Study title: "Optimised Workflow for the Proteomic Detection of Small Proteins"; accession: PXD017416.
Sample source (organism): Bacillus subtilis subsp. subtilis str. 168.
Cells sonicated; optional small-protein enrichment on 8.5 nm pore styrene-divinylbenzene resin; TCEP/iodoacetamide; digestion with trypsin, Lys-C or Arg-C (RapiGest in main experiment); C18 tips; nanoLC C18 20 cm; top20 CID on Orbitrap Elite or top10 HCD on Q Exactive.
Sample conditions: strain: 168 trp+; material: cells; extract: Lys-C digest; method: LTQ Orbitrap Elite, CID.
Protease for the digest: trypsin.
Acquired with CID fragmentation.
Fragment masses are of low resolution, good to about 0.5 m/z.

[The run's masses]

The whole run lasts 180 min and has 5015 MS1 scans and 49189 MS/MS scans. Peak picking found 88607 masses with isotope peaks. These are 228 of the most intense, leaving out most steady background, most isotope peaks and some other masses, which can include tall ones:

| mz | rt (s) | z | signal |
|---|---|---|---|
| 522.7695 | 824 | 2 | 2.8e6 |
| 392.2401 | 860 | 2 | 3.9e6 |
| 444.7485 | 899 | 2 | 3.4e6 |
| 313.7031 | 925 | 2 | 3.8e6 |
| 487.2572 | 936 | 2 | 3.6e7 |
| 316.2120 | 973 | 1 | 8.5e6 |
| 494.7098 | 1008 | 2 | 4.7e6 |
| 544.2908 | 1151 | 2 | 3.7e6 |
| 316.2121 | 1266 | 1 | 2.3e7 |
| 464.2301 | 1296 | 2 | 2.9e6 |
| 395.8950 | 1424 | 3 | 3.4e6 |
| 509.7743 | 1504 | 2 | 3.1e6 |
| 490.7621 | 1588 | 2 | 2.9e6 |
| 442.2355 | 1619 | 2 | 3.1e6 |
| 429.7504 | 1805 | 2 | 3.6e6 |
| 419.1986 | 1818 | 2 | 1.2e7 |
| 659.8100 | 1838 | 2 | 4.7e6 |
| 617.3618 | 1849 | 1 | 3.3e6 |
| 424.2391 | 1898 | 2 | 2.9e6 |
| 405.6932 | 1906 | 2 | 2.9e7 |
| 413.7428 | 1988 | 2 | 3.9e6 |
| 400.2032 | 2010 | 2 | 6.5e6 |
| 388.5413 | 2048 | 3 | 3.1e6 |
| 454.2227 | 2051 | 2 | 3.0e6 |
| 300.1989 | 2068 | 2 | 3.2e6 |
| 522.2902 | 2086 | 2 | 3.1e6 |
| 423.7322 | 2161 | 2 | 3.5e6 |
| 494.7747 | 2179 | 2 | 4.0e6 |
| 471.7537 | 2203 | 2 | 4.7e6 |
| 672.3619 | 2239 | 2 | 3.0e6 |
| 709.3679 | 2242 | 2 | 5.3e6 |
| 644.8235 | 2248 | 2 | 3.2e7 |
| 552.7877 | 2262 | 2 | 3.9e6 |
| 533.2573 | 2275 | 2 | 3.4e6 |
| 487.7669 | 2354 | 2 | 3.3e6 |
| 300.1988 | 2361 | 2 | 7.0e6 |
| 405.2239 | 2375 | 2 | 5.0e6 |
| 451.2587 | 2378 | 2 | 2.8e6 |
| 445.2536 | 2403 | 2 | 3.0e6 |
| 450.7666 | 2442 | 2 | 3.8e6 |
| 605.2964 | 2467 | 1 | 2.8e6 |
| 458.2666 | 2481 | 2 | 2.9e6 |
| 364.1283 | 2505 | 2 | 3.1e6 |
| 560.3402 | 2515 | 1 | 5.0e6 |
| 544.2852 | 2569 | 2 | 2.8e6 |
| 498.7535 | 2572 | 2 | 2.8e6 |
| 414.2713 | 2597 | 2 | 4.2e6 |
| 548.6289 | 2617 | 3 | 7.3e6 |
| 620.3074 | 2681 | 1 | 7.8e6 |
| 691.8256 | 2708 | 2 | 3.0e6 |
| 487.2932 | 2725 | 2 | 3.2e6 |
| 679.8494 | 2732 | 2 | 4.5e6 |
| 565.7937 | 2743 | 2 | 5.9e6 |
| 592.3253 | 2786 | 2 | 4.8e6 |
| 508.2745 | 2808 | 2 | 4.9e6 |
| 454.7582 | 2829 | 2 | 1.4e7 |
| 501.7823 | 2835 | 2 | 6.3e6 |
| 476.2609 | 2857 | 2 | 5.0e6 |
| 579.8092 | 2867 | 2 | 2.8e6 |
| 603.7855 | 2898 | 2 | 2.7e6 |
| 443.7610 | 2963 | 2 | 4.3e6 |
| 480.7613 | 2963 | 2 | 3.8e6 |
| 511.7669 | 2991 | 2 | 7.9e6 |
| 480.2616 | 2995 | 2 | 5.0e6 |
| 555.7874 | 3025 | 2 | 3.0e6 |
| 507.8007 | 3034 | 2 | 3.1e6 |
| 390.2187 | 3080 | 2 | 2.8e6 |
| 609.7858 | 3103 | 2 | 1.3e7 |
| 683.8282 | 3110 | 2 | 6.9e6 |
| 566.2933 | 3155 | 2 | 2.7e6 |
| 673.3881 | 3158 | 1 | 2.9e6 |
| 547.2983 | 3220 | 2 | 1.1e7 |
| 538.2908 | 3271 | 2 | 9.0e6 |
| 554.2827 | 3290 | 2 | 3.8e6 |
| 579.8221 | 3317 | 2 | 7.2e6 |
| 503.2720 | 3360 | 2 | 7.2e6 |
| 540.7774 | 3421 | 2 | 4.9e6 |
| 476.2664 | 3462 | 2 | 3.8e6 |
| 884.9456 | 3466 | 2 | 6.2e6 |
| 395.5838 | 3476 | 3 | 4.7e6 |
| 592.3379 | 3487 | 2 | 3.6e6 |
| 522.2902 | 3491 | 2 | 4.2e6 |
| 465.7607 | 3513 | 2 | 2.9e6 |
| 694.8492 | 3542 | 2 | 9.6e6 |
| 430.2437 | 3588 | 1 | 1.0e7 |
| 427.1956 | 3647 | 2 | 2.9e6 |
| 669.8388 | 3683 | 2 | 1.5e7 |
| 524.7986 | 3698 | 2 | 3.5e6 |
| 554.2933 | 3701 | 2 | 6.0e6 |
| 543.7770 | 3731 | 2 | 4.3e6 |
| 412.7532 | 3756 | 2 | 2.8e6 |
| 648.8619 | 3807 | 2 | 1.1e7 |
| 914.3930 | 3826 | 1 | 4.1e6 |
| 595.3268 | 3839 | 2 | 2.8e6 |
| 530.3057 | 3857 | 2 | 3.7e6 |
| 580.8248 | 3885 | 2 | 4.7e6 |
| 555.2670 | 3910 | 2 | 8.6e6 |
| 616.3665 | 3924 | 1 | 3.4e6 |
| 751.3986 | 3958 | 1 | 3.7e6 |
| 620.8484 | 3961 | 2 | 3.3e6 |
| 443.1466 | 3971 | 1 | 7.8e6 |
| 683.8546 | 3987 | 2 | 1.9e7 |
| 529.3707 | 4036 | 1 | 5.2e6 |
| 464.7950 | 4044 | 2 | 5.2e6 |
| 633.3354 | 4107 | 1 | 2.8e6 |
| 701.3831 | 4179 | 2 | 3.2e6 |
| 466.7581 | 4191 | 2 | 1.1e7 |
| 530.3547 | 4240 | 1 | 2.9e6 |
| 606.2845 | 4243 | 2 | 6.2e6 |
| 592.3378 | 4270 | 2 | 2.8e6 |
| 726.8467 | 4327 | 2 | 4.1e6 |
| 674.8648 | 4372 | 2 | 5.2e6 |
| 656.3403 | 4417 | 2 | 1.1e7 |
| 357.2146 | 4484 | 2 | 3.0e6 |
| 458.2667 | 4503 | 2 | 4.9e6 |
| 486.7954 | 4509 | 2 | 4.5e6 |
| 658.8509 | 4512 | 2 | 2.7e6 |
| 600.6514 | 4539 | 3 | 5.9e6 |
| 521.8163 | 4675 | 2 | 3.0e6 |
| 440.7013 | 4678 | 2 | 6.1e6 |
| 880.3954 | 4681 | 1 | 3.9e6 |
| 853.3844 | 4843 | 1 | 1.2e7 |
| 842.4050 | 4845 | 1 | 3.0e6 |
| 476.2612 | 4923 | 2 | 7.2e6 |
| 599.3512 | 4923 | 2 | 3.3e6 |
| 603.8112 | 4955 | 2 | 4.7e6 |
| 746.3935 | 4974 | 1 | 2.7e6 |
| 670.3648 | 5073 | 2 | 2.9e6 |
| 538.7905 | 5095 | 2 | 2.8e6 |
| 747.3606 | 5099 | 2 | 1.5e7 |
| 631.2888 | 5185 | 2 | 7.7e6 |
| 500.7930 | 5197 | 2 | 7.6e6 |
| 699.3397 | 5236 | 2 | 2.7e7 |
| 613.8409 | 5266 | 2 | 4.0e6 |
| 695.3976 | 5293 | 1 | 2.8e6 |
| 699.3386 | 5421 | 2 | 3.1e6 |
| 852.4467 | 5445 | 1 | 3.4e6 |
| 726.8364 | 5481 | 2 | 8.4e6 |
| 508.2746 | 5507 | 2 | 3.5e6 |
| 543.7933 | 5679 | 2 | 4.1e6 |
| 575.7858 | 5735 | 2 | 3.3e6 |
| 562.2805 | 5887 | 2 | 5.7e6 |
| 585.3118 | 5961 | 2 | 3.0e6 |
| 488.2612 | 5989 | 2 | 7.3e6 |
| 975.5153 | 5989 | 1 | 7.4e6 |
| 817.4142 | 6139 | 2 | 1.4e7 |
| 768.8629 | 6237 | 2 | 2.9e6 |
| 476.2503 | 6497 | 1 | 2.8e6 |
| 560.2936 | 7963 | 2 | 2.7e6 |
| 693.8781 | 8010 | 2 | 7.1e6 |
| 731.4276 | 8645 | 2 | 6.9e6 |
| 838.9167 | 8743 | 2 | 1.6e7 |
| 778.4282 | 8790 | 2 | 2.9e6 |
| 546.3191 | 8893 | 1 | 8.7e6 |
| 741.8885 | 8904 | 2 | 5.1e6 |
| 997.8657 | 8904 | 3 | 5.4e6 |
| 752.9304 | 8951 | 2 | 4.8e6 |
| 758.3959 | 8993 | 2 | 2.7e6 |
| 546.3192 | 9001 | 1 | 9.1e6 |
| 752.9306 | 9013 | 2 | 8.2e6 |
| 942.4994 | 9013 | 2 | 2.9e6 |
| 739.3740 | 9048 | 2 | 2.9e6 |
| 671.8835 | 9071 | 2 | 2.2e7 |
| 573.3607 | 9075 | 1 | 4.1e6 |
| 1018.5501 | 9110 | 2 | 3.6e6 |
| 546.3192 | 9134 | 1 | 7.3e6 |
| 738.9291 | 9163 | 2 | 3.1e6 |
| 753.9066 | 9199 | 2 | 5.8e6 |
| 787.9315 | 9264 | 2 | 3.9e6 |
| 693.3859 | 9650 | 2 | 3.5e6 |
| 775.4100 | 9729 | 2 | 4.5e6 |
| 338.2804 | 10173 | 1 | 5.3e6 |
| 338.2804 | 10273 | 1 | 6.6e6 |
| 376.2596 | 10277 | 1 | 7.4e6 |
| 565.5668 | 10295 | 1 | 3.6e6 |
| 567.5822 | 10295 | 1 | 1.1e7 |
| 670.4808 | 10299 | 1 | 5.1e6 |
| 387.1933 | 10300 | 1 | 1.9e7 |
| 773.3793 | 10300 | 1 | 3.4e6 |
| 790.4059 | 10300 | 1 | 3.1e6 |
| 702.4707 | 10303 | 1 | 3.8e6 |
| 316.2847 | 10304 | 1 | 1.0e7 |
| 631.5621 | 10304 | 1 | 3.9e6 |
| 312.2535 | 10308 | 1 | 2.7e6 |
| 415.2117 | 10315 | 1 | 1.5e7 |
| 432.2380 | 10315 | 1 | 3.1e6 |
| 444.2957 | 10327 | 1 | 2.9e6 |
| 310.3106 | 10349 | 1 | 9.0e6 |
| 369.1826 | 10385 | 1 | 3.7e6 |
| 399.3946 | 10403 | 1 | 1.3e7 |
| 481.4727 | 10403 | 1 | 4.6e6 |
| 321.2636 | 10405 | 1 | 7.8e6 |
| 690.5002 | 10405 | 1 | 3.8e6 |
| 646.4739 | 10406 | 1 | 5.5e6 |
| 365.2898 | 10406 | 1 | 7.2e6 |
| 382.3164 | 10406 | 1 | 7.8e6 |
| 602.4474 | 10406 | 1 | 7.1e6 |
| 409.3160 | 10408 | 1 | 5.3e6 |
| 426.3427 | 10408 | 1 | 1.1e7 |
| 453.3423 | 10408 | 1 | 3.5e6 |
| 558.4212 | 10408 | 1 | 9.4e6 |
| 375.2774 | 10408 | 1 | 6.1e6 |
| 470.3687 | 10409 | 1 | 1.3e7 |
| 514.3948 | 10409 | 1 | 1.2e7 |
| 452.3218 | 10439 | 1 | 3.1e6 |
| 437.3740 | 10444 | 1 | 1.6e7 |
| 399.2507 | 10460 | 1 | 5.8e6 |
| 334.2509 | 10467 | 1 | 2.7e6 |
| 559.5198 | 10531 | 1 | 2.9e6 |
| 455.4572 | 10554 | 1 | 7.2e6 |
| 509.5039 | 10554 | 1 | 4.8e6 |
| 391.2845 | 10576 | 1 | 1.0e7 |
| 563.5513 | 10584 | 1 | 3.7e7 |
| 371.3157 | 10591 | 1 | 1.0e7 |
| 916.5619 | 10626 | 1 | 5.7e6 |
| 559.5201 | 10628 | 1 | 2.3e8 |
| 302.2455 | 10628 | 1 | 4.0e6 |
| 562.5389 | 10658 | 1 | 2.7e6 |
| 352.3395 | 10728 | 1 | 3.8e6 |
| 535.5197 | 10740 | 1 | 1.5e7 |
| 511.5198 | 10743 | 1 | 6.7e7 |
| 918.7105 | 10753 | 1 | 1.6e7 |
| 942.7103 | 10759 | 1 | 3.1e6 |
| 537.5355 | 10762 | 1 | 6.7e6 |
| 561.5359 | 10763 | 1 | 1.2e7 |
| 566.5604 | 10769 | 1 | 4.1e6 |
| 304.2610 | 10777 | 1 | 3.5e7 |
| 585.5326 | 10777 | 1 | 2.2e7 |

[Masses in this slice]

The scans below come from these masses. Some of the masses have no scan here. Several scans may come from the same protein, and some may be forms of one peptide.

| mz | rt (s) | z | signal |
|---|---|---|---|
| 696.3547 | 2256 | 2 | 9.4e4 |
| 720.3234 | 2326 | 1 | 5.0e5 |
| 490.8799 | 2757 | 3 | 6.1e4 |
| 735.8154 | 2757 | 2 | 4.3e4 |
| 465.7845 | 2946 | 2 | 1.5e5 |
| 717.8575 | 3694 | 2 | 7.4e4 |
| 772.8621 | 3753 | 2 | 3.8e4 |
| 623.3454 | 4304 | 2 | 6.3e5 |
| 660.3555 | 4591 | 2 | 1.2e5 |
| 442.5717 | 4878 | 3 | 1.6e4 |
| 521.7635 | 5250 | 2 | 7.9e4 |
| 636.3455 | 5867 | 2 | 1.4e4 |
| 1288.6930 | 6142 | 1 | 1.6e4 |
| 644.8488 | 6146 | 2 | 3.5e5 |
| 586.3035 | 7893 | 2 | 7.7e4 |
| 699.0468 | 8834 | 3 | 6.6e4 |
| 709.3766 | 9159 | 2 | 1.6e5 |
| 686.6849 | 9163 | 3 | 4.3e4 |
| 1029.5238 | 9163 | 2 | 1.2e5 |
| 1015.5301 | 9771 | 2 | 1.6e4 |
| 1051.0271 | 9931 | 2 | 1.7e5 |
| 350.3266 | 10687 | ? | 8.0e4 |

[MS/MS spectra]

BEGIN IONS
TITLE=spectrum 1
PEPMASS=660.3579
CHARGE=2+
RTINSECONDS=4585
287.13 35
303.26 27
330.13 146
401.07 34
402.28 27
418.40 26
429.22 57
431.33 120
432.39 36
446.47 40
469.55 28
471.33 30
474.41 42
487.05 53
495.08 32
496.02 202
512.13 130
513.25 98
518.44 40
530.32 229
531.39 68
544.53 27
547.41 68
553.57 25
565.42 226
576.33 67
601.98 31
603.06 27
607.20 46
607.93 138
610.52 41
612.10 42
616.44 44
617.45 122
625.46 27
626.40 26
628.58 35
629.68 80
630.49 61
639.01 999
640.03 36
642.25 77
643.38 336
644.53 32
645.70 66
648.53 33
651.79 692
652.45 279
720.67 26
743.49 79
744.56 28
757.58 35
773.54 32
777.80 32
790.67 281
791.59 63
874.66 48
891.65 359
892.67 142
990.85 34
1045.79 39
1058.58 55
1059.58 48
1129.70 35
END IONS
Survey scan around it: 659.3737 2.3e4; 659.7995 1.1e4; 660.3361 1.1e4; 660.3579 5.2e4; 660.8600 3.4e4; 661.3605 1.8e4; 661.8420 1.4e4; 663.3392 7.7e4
Fragment ions: [(431.33, "y3"), (643.38, "y5"), (790.67, "y6"), (891.65, "y7"), (496.02, "y8 2+"), (330.13, "b3"), (429.22, "b4"), (1045.79, "b9"), (874.66, "y7-NH3"), (512.13, "b5-H2O"), (530.32, "y4 or b5"), (651.79, "parent-H2O 2+"), (432.39, "y3 M+1"), (644.53, "y5 M+1"), (791.59, "y6 M+1"), (892.67, "y7 M+1")]
Likeliest peptide: (+43.01)-GNDVTFLVRQK - probable

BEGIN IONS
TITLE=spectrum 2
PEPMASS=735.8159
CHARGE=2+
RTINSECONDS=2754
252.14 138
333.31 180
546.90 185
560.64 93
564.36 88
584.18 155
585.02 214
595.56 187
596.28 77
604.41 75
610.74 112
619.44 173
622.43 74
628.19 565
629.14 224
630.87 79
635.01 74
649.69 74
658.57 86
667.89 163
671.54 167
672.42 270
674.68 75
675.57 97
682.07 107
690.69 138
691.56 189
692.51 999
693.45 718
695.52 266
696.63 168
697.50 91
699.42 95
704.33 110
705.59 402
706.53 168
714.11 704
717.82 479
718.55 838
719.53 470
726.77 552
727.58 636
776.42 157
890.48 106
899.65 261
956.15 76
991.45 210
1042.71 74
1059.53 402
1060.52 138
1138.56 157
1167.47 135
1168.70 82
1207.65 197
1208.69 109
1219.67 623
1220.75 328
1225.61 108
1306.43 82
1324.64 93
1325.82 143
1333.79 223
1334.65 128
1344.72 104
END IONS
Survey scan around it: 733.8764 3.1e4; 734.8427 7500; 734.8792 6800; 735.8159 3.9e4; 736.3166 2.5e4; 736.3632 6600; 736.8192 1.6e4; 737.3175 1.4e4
Fragment ions: [(333.31, "y3"), (695.52, "y7"), (899.65, "y9"), (1059.53, "y10"), (1219.67, "y11"), (1333.79, "y12"), (252.14, "b2"), (776.42, "b6"), (890.48, "b8"), (991.45, "b9"), (1138.56, "b10"), (1225.61, "b11"), (1324.64, "b12"), (564.36, "y5-NH3"), (1042.71, "y10-NH3"), (1207.65, "b11-H2O"), (604.41, "b11-H2O 2+"), (726.77, "parent-H2O 2+"), (1060.52, "y10 M+1"), (1208.69, "b11-H2O M+1"), (1220.75, "y11 M+1"), (1334.65, "y12 M+1")]
Likeliest peptide: HNC(+57.02)C(+57.02)GFGGTFSVK - confident

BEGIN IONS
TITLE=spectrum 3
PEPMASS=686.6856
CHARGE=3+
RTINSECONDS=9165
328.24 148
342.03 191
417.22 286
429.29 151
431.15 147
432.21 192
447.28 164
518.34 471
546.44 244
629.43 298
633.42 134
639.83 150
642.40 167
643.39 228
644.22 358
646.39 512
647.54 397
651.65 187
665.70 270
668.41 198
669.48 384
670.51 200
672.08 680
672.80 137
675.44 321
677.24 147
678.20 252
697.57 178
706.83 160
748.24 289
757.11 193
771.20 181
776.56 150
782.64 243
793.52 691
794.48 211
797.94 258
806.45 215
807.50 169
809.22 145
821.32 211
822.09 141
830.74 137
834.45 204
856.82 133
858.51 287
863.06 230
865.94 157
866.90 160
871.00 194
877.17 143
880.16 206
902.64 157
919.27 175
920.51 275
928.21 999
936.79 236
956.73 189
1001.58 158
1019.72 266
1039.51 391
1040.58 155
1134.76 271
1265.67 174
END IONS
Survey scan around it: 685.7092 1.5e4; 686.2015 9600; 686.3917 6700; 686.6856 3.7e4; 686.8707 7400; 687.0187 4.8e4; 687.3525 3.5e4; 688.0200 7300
Fragment ions: [(417.22, "y4"), (518.34, "y5"), (646.39, "y6"), (793.52, "y7"), (1039.51, "y9"), (757.11, "y13 2+"), (806.45, "y14 2+"), (880.16, "y15 2+"), (936.79, "y16 2+"), (447.28, "b4"), (546.44, "b5"), (920.51, "b8"), (1019.72, "b9"), (1134.76, "b10"), (1265.67, "b11"), (633.42, "b11 2+"), (771.20, "b13 2+"), (928.21, "b16 2+"), (956.73, "b17 2+"), (429.29, "b4-H2O"), (1001.58, "b9-H2O"), (629.43, "b6-H2O or y6-NH3"), (706.83, "b12 2+ or y12 2+"), (794.48, "y7 M+1"), (1040.58, "y9 M+1")]
Likeliest peptide: VSLFVTC(+57.02)LVDMFQTNVGK - confident

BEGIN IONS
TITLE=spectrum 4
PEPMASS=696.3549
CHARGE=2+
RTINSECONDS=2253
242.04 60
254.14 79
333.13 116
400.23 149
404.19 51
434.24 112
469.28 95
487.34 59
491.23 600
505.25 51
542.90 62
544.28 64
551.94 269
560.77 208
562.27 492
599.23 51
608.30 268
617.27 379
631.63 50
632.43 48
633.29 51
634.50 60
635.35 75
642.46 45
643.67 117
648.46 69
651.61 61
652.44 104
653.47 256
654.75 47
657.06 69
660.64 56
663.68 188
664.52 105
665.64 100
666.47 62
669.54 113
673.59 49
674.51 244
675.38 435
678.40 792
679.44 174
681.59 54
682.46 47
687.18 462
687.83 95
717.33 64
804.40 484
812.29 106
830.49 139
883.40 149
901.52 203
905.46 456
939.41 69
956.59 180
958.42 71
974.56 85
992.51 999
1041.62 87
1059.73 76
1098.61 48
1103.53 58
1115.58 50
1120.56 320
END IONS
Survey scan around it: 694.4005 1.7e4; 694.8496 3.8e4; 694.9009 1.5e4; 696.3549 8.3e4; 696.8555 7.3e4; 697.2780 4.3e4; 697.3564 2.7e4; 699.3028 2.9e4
Fragment ions: [(333.13, "y3"), (434.24, "y4"), (491.23, "y5"), (562.27, "y6"), (675.38, "y7"), (804.40, "y8"), (905.46, "y9"), (992.51, "y10"), (1120.56, "y11"), (560.77, "y11 2+"), (617.27, "y12 2+"), (400.23, "b4"), (487.34, "b5"), (717.33, "b7"), (830.49, "b8"), (901.52, "b9"), (958.42, "b10"), (544.28, "y6-H2O"), (974.56, "y10-H2O"), (1103.53, "y11-NH3"), (551.94, "y11-H2O 2+"), (608.30, "y12-H2O 2+"), (254.14, "b3-H2O"), (469.28, "b5-H2O"), (883.40, "b9-H2O"), (1041.62, "b11-H2O"), (1098.61, "b12-H2O"), (687.18, "parent-H2O 2+")]
Likeliest peptide: ASIQSTEIAGTGEK - confident

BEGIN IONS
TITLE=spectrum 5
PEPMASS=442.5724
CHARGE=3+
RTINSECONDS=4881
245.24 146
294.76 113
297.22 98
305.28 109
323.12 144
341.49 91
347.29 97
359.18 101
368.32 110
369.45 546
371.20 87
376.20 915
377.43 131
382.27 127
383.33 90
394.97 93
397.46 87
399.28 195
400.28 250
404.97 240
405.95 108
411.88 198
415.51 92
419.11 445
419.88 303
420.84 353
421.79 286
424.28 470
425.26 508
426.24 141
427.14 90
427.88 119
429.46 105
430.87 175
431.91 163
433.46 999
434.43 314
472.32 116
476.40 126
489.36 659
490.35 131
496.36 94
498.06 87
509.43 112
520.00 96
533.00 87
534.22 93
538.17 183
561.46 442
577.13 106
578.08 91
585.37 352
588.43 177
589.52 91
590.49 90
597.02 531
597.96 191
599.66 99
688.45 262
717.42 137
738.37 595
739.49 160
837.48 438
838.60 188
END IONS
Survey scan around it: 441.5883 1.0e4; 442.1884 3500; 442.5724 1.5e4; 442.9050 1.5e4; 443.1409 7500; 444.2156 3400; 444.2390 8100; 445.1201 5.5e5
Fragment ions: [(376.20, "y3"), (489.36, "y4"), (588.43, "y5"), (294.76, "y5 2+"), (717.42, "y6"), (394.97, "y7 2+"), (520.00, "y9 2+"), (585.37, "y10 2+"), (425.26, "b3"), (305.28, "b5 2+"), (738.37, "b6"), (837.48, "b7"), (419.11, "b7 2+"), (533.00, "b9 2+"), (472.32, "y4-NH3"), (359.18, "y3-NH3 or y6 2+"), (426.24, "b3 M+1"), (490.35, "y4 M+1"), (589.52, "y5 M+1"), (739.49, "b6 M+1"), (838.60, "b7 M+1")]
Likeliest peptide: (+57.02)-VMHIAEVLNSR - probable

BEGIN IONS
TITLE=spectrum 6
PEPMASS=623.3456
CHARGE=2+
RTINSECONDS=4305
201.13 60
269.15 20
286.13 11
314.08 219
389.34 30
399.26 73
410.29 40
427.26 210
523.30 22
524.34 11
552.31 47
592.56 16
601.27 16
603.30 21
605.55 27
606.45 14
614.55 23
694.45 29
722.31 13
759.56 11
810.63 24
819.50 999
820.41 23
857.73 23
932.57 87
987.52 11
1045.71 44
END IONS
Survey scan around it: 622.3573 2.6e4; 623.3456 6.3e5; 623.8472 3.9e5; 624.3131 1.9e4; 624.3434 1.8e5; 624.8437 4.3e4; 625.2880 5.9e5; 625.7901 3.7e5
Fragment ions: [(389.34, "y3"), (552.31, "y4"), (819.50, "y7"), (932.57, "y8"), (1045.71, "y9"), (523.30, "y9 2+"), (201.13, "b2"), (314.08, "b3"), (427.26, "b4"), (524.34, "b5"), (694.45, "b7"), (399.26, "a4"), (614.55, "parent-H2O 2+"), (820.41, "y7 M+1")]
Likeliest peptide: AELLPVAYNQK - confident

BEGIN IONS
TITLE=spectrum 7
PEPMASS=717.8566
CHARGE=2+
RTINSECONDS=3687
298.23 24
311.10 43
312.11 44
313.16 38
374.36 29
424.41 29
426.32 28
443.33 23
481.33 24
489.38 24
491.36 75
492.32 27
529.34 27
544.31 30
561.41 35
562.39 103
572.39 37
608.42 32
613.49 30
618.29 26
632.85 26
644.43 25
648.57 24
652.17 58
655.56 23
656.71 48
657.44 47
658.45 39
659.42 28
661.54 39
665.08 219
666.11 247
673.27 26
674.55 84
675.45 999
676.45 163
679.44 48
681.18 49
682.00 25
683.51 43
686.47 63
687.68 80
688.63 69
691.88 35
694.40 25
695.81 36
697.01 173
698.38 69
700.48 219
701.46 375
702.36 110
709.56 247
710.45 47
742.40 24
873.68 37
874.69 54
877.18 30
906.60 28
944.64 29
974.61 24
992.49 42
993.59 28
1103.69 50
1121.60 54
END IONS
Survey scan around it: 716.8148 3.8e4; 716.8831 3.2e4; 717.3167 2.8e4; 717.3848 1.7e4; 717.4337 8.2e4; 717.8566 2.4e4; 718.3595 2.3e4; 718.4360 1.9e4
Fragment ions: [(491.36, "y5"), (562.39, "y6"), (675.45, "y7"), (992.49, "y10"), (443.33, "b4"), (873.68, "b8"), (944.64, "b9"), (544.31, "y6-H2O"), (657.44, "y7-H2O"), (974.61, "y10-H2O"), (1103.69, "y11-NH3"), (426.32, "b4-NH3"), (613.49, "b6-H2O"), (742.40, "b7-H2O"), (492.32, "y5 M+1"), (676.45, "y7 M+1"), (993.59, "y10 M+1")]
Likeliest peptide: (+43.01)-ASIQSTEIAGTGEK - unlikely

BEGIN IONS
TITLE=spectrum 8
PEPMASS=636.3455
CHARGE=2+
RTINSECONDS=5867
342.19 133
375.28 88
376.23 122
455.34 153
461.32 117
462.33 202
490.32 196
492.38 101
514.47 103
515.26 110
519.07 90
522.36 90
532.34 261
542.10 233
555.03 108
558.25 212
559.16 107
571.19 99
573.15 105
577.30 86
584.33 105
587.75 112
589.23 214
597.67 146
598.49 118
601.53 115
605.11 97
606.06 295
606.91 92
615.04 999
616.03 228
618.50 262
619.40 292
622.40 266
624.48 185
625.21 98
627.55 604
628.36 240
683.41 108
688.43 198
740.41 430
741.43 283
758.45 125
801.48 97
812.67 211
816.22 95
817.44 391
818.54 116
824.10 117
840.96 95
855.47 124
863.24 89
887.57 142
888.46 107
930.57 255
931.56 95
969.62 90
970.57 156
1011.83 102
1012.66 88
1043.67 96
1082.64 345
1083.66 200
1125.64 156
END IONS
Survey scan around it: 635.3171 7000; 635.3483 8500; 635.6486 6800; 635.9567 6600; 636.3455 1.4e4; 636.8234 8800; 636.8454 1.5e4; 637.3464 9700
Fragment ions: [(589.23, "y6"), (688.43, "y7"), (817.44, "y8"), (930.57, "y9"), (1043.67, "y10"), (522.36, "y10 2+"), (342.19, "b3"), (455.34, "b4"), (584.33, "b5"), (683.41, "b6"), (855.47, "b8"), (1125.64, "b11"), (627.55, "parent-H2O 2+"), (818.54, "y8 M+1"), (931.56, "y9 M+1")]
Likeliest peptide: DLLIEVDGGVNK - confident

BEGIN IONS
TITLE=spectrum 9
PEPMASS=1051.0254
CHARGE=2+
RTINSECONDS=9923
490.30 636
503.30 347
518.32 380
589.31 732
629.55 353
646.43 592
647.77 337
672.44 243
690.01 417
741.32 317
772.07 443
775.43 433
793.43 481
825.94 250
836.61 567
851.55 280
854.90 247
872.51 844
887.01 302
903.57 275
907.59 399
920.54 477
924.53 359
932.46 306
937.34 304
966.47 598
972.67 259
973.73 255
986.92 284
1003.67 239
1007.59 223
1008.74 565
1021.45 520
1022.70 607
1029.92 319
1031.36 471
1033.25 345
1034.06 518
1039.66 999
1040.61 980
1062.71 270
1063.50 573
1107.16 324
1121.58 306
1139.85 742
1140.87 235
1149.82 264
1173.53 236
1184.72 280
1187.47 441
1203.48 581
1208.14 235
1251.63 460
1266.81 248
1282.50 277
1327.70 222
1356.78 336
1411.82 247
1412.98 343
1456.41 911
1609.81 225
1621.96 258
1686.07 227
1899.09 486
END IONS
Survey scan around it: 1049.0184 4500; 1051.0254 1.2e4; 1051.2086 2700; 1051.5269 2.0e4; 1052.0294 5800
Against scan 3, the neutral mass is about 43.00 Da heavier. The peaks in common include scan 3's y5, y6, y7 and y9. Moved by the same mass: that scan's b4 to 490.30, b5 to 589.31, b9 to 1062.71.
Fragment ions: [(518.32, "y5"), (646.43, "y6"), (793.43, "y7"), (924.53, "y8"), (1039.66, "y9"), (1251.63, "y11"), (1411.82, "y12"), (490.30, "b4"), (589.31, "b5"), (1062.71, "b9"), (672.44, "b6-H2O")]
Likeliest peptide: (+43.01)-VSLFVTC(+57.02)LVDMFQTNVGK - probable

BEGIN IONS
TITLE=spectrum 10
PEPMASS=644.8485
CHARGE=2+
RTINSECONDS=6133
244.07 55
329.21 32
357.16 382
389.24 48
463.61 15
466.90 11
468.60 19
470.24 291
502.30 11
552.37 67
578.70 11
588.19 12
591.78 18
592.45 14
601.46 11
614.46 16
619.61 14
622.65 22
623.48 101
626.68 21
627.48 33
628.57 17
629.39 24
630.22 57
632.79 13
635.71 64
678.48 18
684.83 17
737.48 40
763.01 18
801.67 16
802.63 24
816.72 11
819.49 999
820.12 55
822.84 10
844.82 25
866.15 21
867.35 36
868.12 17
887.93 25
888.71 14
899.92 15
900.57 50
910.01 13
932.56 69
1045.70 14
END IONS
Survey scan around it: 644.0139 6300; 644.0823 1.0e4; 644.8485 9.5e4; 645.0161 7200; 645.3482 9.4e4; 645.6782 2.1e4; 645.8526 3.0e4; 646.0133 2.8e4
Against scan 6, this peptide measures about 43.01 Da heavier. Recurring here: scan 6's y3, y4, y7 and y8. Shifted by that mass: that scan's b2 to 244.07, b3 to 357.16, b4 to 470.24, b7 to 737.48.
Fragment ions: [(389.24, "y3"), (552.37, "y4"), (623.48, "y5"), (819.49, "y7"), (932.56, "y8"), (244.07, "b2"), (357.16, "b3"), (470.24, "b4"), (737.48, "b7"), (900.57, "b8"), (329.21, "a3")]
Likeliest peptide: (+43.01)-AELLPVAYNQK - probable

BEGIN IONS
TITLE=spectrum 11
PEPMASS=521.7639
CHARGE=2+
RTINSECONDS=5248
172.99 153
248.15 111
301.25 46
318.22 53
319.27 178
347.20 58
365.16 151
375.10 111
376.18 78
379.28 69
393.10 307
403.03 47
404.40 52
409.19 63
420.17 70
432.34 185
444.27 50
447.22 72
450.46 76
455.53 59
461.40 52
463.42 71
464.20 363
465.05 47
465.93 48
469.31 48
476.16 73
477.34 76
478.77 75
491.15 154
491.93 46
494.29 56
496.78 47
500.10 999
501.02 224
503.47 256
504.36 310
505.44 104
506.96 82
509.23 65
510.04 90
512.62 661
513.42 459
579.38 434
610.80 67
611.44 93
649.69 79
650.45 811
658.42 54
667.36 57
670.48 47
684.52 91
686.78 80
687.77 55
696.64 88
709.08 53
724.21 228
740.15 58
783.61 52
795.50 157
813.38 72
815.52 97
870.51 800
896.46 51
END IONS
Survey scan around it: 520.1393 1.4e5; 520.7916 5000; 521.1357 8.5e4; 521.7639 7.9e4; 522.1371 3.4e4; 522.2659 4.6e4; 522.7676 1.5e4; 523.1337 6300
Fragment ions: [(248.15, "y2"), (319.27, "y3"), (432.34, "y4"), (579.38, "y5"), (650.45, "y6"), (870.51, "y8"), (172.99, "b1"), (393.10, "b3"), (464.20, "b4"), (896.46, "b8"), (301.25, "y3-H2O"), (375.10, "b3-H2O"), (365.16, "a3"), (795.50, "y7-H2O or b7"), (512.62, "parent-H2O 2+"), (465.05, "b4 M+1")]
Likeliest peptide: (+43.01)-EGYAFIATK - probable

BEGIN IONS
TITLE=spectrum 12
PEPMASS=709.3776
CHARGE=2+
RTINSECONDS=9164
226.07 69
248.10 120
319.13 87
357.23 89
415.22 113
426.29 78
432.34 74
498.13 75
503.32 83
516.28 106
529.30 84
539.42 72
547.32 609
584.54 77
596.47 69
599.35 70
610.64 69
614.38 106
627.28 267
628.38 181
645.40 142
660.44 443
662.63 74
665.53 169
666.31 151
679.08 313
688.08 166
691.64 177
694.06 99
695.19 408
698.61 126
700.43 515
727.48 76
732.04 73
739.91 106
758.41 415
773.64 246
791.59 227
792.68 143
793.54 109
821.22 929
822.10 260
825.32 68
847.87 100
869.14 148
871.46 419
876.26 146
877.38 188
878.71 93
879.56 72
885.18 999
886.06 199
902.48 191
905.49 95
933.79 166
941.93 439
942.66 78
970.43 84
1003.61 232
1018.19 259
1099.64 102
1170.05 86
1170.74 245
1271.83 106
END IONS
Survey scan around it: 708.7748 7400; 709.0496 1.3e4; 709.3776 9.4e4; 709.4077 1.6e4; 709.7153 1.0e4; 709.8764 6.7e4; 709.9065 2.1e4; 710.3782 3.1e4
Fragment ions: [(248.10, "y2"), (319.13, "y3"), (432.34, "y4"), (547.32, "y5"), (660.44, "y6"), (773.64, "y7"), (902.48, "y8"), (1003.61, "y9"), (415.22, "b3"), (516.28, "b4"), (645.40, "b5"), (758.41, "b6"), (871.46, "b7"), (1170.74, "b10"), (529.30, "y5-H2O"), (498.13, "b4-H2O"), (627.28, "b5-H2O"), (1099.64, "b9 or y10-NH3"), (700.43, "parent-H2O 2+")]
Likeliest peptide: (+43.01)-EELTELLDLATK - probable

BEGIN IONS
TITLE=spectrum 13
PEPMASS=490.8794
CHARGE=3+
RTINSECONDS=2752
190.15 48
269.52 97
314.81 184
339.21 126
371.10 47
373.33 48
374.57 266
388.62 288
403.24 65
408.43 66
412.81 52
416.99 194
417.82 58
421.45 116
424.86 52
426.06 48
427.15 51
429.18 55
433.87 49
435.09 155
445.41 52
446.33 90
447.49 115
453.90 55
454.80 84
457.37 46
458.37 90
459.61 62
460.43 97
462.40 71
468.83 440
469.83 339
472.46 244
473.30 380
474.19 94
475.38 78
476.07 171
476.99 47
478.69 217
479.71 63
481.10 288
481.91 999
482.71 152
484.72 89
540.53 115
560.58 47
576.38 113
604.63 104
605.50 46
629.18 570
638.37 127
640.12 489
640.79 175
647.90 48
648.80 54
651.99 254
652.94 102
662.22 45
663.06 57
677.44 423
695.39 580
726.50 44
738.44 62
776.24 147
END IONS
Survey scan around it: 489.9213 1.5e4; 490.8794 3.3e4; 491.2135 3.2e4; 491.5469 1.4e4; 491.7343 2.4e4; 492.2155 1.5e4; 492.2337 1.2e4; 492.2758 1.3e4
Fragment ions: [(638.37, "y6"), (695.39, "y7"), (629.18, "b5"), (776.24, "b6"), (388.62, "b6 2+")]
Likeliest peptide: HNC(+57.02)C(+57.02)GFGGTFSVK - probable

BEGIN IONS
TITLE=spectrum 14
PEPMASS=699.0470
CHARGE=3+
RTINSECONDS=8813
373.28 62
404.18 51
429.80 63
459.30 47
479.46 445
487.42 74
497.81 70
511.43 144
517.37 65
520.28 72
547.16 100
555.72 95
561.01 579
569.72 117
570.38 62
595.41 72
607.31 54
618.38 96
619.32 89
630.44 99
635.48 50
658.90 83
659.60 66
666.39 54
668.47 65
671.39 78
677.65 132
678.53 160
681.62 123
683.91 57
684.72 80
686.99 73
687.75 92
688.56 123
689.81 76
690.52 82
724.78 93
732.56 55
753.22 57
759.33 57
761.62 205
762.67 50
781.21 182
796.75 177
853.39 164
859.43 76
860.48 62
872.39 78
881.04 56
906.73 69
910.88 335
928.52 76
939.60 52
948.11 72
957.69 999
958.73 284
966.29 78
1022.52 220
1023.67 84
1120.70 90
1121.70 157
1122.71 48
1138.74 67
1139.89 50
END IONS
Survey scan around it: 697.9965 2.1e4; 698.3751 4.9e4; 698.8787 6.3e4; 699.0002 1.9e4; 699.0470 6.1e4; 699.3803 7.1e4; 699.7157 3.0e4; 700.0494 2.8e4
Fragment ions: [(517.37, "y5"), (630.44, "y6"), (761.62, "y7"), (957.69, "y9"), (479.46, "y9 2+"), (688.56, "y12 2+"), (753.22, "y13 2+"), (796.75, "y14 2+"), (853.39, "y15 2+"), (910.88, "y16 2+"), (1138.74, "b9"), (569.72, "b9 2+"), (618.38, "b10 2+"), (373.28, "b3-H2O"), (1022.52, "b8-NH3"), (1120.70, "b9-H2O"), (561.01, "b9-H2O 2+"), (658.90, "b11-H2O 2+"), (781.21, "b13-H2O 2+"), (762.67, "y7 M+1"), (958.73, "y9 M+1"), (1023.67, "b8-NH3 M+1"), (1139.89, "b9 M+1")]
Likeliest peptide: QFDISERYVPVMLISIGK - confident

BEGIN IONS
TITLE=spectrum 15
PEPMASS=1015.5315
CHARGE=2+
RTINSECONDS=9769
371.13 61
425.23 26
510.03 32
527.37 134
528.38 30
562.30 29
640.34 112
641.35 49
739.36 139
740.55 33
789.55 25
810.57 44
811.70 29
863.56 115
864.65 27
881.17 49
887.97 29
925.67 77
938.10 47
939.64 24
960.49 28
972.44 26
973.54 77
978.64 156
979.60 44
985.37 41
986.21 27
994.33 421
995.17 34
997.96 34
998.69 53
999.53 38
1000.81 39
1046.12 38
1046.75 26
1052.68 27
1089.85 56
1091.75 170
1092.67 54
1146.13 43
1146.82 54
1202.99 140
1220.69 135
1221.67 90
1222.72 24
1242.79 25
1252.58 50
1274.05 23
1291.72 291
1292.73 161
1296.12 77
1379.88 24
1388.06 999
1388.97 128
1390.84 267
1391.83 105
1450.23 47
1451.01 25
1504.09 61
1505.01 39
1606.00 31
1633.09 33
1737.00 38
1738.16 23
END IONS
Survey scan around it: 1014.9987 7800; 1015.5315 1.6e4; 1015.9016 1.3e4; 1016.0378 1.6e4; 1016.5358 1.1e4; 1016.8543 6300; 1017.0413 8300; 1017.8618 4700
Fragment ions: [(425.23, "y3"), (562.30, "y4"), (863.56, "y7"), (978.64, "y8"), (1091.75, "y9"), (1220.69, "y10"), (1291.72, "y11"), (1390.84, "y12"), (1633.09, "y14"), (881.17, "y15 2+"), (527.37, "b4"), (640.34, "b5"), (739.36, "b6"), (810.57, "b7"), (939.64, "b8"), (1052.68, "b9"), (1606.00, "b14"), (1737.00, "b15"), (960.49, "y8-H2O"), (528.38, "b4 M+1"), (641.35, "b5 M+1"), (740.55, "b6 M+1"), (811.70, "b7 M+1"), (864.65, "y7 M+1"), (979.60, "y8 M+1"), (1092.67, "y9 M+1"), (1221.67, "y10 M+1"), (1292.73, "y11 M+1"), (1391.83, "y12 M+1"), (1738.16, "b15 M+1")]
Likeliest peptide: (+43.01)-LIQEIVAEIDTSLHMFK - probable

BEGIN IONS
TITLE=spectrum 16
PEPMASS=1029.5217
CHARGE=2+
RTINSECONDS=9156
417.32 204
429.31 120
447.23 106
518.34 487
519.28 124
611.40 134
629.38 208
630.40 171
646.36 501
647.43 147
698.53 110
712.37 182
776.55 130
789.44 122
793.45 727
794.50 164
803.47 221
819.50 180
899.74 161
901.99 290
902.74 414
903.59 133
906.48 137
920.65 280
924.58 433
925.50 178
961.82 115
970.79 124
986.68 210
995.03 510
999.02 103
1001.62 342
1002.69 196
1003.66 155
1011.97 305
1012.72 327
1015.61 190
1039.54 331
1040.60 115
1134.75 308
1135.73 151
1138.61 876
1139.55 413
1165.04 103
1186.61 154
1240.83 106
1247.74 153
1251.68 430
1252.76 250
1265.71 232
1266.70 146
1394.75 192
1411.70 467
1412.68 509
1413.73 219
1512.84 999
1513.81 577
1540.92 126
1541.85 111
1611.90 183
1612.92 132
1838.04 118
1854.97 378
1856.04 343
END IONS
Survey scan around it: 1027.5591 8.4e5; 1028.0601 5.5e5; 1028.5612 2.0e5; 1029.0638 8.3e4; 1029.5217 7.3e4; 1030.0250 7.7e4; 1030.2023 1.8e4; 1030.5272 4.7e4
The same neutral mass as scan 3, in a different charge state and at about the same time. Shared peaks include that scan's b8, b10, b11, y4, y5, y6, y7 and y9.
Fragment ions: [(417.32, "y4"), (518.34, "y5"), (646.36, "y6"), (793.45, "y7"), (924.58, "y8"), (1039.54, "y9"), (1138.61, "y10"), (1251.68, "y11"), (1411.70, "y12"), (1512.84, "y13"), (1611.90, "y14"), (447.23, "b4"), (647.43, "b6"), (920.65, "b8"), (1134.75, "b10"), (1265.71, "b11"), (1412.68, "b12"), (1540.92, "b13"), (1854.97, "b16"), (906.48, "y8-H2O"), (429.31, "b4-H2O"), (789.44, "b7-H2O"), (1001.62, "b9-H2O"), (1247.74, "b11-H2O"), (1394.75, "b12-H2O"), (629.38, "b6-H2O or y6-NH3"), (519.28, "y5 M+1"), (794.50, "y7 M+1"), (925.50, "y8 M+1"), (1002.69, "b9-H2O M+1"), (1040.60, "y9 M+1"), (1135.73, "b10 M+1"), (1139.55, "y10 M+1"), (1252.76, "y11 M+1"), (1266.70, "b11 M+1"), (1413.73, "b12 M+1"), (1513.81, "y13 M+1"), (1541.85, "b13 M+1"), (1612.92, "y14 M+1"), (1856.04, "b16 M+1")]
Likeliest peptide: VSLFVTC(+57.02)LVDMFQTNVGK - confident

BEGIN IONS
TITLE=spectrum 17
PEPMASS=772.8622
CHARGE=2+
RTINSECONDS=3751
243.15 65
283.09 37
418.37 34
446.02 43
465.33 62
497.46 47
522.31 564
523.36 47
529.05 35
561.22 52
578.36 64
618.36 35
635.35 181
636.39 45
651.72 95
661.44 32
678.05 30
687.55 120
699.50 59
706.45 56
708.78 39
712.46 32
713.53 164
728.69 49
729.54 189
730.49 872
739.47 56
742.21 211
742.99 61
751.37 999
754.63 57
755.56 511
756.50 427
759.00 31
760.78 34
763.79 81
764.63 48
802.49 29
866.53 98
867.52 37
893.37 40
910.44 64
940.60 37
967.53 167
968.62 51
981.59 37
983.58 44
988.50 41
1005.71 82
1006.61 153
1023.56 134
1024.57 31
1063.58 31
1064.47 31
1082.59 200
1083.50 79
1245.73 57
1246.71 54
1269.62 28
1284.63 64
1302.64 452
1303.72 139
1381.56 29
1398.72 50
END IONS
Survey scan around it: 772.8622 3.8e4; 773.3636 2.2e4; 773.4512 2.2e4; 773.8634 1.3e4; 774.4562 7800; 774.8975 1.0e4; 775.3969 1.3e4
Fragment ions: [(465.33, "y4"), (522.31, "y5"), (635.35, "y6"), (706.45, "y7"), (866.53, "y8"), (967.53, "y9"), (1082.59, "y10"), (1245.73, "y11"), (1302.64, "y12"), (651.72, "y12 2+"), (578.36, "b5"), (910.44, "b8"), (1023.56, "b9"), (1398.72, "b13"), (618.36, "y6-NH3"), (561.22, "b5-NH3"), (661.44, "b6-H2O"), (893.37, "b8-NH3"), (1006.61, "b9-NH3"), (1063.58, "b10-NH3"), (1381.56, "b13-NH3"), (763.79, "parent-H2O 2+"), (523.36, "y5 M+1"), (636.39, "y6 M+1"), (867.52, "y8 M+1"), (968.62, "y9 M+1"), (1024.57, "b9 M+1"), (1083.50, "y10 M+1"), (1246.71, "y11 M+1"), (1303.72, "y12 M+1")]
Likeliest peptide: AK(+43.01)GYDTC(+57.02)AIGGFNK - possible; (+43.01)-AKGYDTC(+57.02)AIGGFNK - unlikely

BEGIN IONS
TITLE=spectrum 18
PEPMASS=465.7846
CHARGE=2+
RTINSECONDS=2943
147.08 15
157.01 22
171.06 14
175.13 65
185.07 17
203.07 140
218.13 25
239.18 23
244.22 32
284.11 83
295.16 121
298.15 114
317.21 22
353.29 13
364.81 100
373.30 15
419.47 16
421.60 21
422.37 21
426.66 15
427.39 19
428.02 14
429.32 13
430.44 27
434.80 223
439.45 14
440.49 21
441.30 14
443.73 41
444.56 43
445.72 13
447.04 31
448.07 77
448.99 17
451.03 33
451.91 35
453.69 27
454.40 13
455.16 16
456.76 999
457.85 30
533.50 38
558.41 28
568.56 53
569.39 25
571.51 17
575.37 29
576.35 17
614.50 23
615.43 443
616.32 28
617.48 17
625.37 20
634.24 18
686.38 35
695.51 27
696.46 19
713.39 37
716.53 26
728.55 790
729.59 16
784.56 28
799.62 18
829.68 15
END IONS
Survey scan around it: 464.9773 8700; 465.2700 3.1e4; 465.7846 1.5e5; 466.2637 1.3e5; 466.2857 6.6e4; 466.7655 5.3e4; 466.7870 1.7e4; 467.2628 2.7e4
Fragment ions: [(218.13, "y2"), (317.21, "y3"), (430.44, "y4"), (558.41, "y5"), (615.43, "y6"), (728.55, "y7"), (364.81, "y7 2+"), (203.07, "b2"), (614.50, "b6"), (713.39, "b7"), (784.56, "b8"), (298.15, "b3-H2O"), (695.51, "b7-H2O"), (175.13, "a2"), (456.76, "parent-H2O 2+"), (616.32, "y6 M+1"), (729.59, "y7 M+1")]
Likeliest peptide: TTIGQLVAK - confident

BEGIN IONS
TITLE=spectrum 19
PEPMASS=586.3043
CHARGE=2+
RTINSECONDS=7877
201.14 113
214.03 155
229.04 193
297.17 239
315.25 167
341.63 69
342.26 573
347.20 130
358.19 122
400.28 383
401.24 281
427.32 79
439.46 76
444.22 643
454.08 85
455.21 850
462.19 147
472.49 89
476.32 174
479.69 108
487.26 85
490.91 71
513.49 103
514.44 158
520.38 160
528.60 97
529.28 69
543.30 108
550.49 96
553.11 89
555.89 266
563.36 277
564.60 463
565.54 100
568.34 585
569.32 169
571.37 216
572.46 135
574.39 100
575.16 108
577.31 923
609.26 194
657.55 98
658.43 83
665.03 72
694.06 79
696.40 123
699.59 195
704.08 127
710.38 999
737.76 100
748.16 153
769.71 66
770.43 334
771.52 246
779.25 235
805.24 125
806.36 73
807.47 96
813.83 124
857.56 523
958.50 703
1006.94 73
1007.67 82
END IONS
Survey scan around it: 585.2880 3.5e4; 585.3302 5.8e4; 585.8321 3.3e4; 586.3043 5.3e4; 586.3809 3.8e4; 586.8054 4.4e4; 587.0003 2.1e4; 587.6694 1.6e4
Fragment ions: [(347.20, "y3"), (476.32, "y4"), (563.36, "y5"), (710.38, "y6"), (857.56, "y7"), (958.50, "y8"), (529.28, "y9 2+"), (214.03, "b2"), (315.25, "b3"), (462.19, "b4"), (609.26, "b5"), (696.40, "b6"), (297.17, "b3-H2O"), (444.22, "b4-H2O"), (807.47, "b7-H2O"), (577.31, "parent-H2O 2+")]
Likeliest peptide: (+43.01)-AVTFFSESLK - probable

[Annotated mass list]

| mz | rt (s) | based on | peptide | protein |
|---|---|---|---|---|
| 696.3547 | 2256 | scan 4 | ASIQSTEIAGTGEK | mcpB |
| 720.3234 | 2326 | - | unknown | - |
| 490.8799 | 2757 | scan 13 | HNC(+57.02)C(+57.02)GFGGTFSVK | lutA |
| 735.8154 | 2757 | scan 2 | HNC(+57.02)C(+57.02)GFGGTFSVK | lutA |
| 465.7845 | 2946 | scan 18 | TTIGQLVAK | aroK |
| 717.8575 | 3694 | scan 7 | (+43.01)-ASIQSTEIAGTGEK (only a guess) | mcpB, if the peptide is right |
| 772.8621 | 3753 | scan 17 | AK(+43.01)GYDTC(+57.02)AIGGFNK (site uncertain) | yodC |
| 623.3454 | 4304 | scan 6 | AELLPVAYNQK | yodC |
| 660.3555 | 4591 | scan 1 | (+43.01)-GNDVTFLVRQK | ykpB |
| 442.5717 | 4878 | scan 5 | (+57.02)-VMHIAEVLNSR | lutA |
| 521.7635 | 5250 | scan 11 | (+43.01)-EGYAFIATK | mcpB |
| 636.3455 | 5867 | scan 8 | DLLIEVDGGVNK | rpe |
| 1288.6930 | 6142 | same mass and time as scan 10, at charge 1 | (+43.01)-AELLPVAYNQK | yodC |
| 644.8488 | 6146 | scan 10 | (+43.01)-AELLPVAYNQK | yodC |
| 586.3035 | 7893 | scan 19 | (+43.01)-AVTFFSESLK | mcpB |
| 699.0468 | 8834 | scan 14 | QFDISERYVPVMLISIGK | yodC |
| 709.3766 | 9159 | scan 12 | (+43.01)-EELTELLDLATK | yodC |
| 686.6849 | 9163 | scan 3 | VSLFVTC(+57.02)LVDMFQTNVGK | lutA |
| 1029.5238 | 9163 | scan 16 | VSLFVTC(+57.02)LVDMFQTNVGK | lutA |
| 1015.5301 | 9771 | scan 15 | (+43.01)-LIQEIVAEIDTSLHMFK | mcpB |
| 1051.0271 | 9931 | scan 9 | (+43.01)-VSLFVTC(+57.02)LVDMFQTNVGK | lutA |
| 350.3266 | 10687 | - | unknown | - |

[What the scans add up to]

- Scans 2, 3, 5, 9, 13 and 16: 3 peptides of Lactate utilization protein A (lutA, O07020). These scans cover residues 3-20, 168-180 and 228-238 of its 238 residues.
- Scans 4, 11, 15 and 19: 4 peptides of Methyl-accepting chemotaxis protein McpB (mcpB, P39215). These scans cover residues 73-82, 201-209, 431-444 and 536-552 of its 662 residues. Scan 7 may belong here too.
- Scans 6, 10, 12, 14 and 17: 4 peptides of Putative NAD(P)H nitroreductase YodC (yodC, P81102). These scans cover residues 26-37, 59-69, 146-159 and 165-182 of its 202 residues.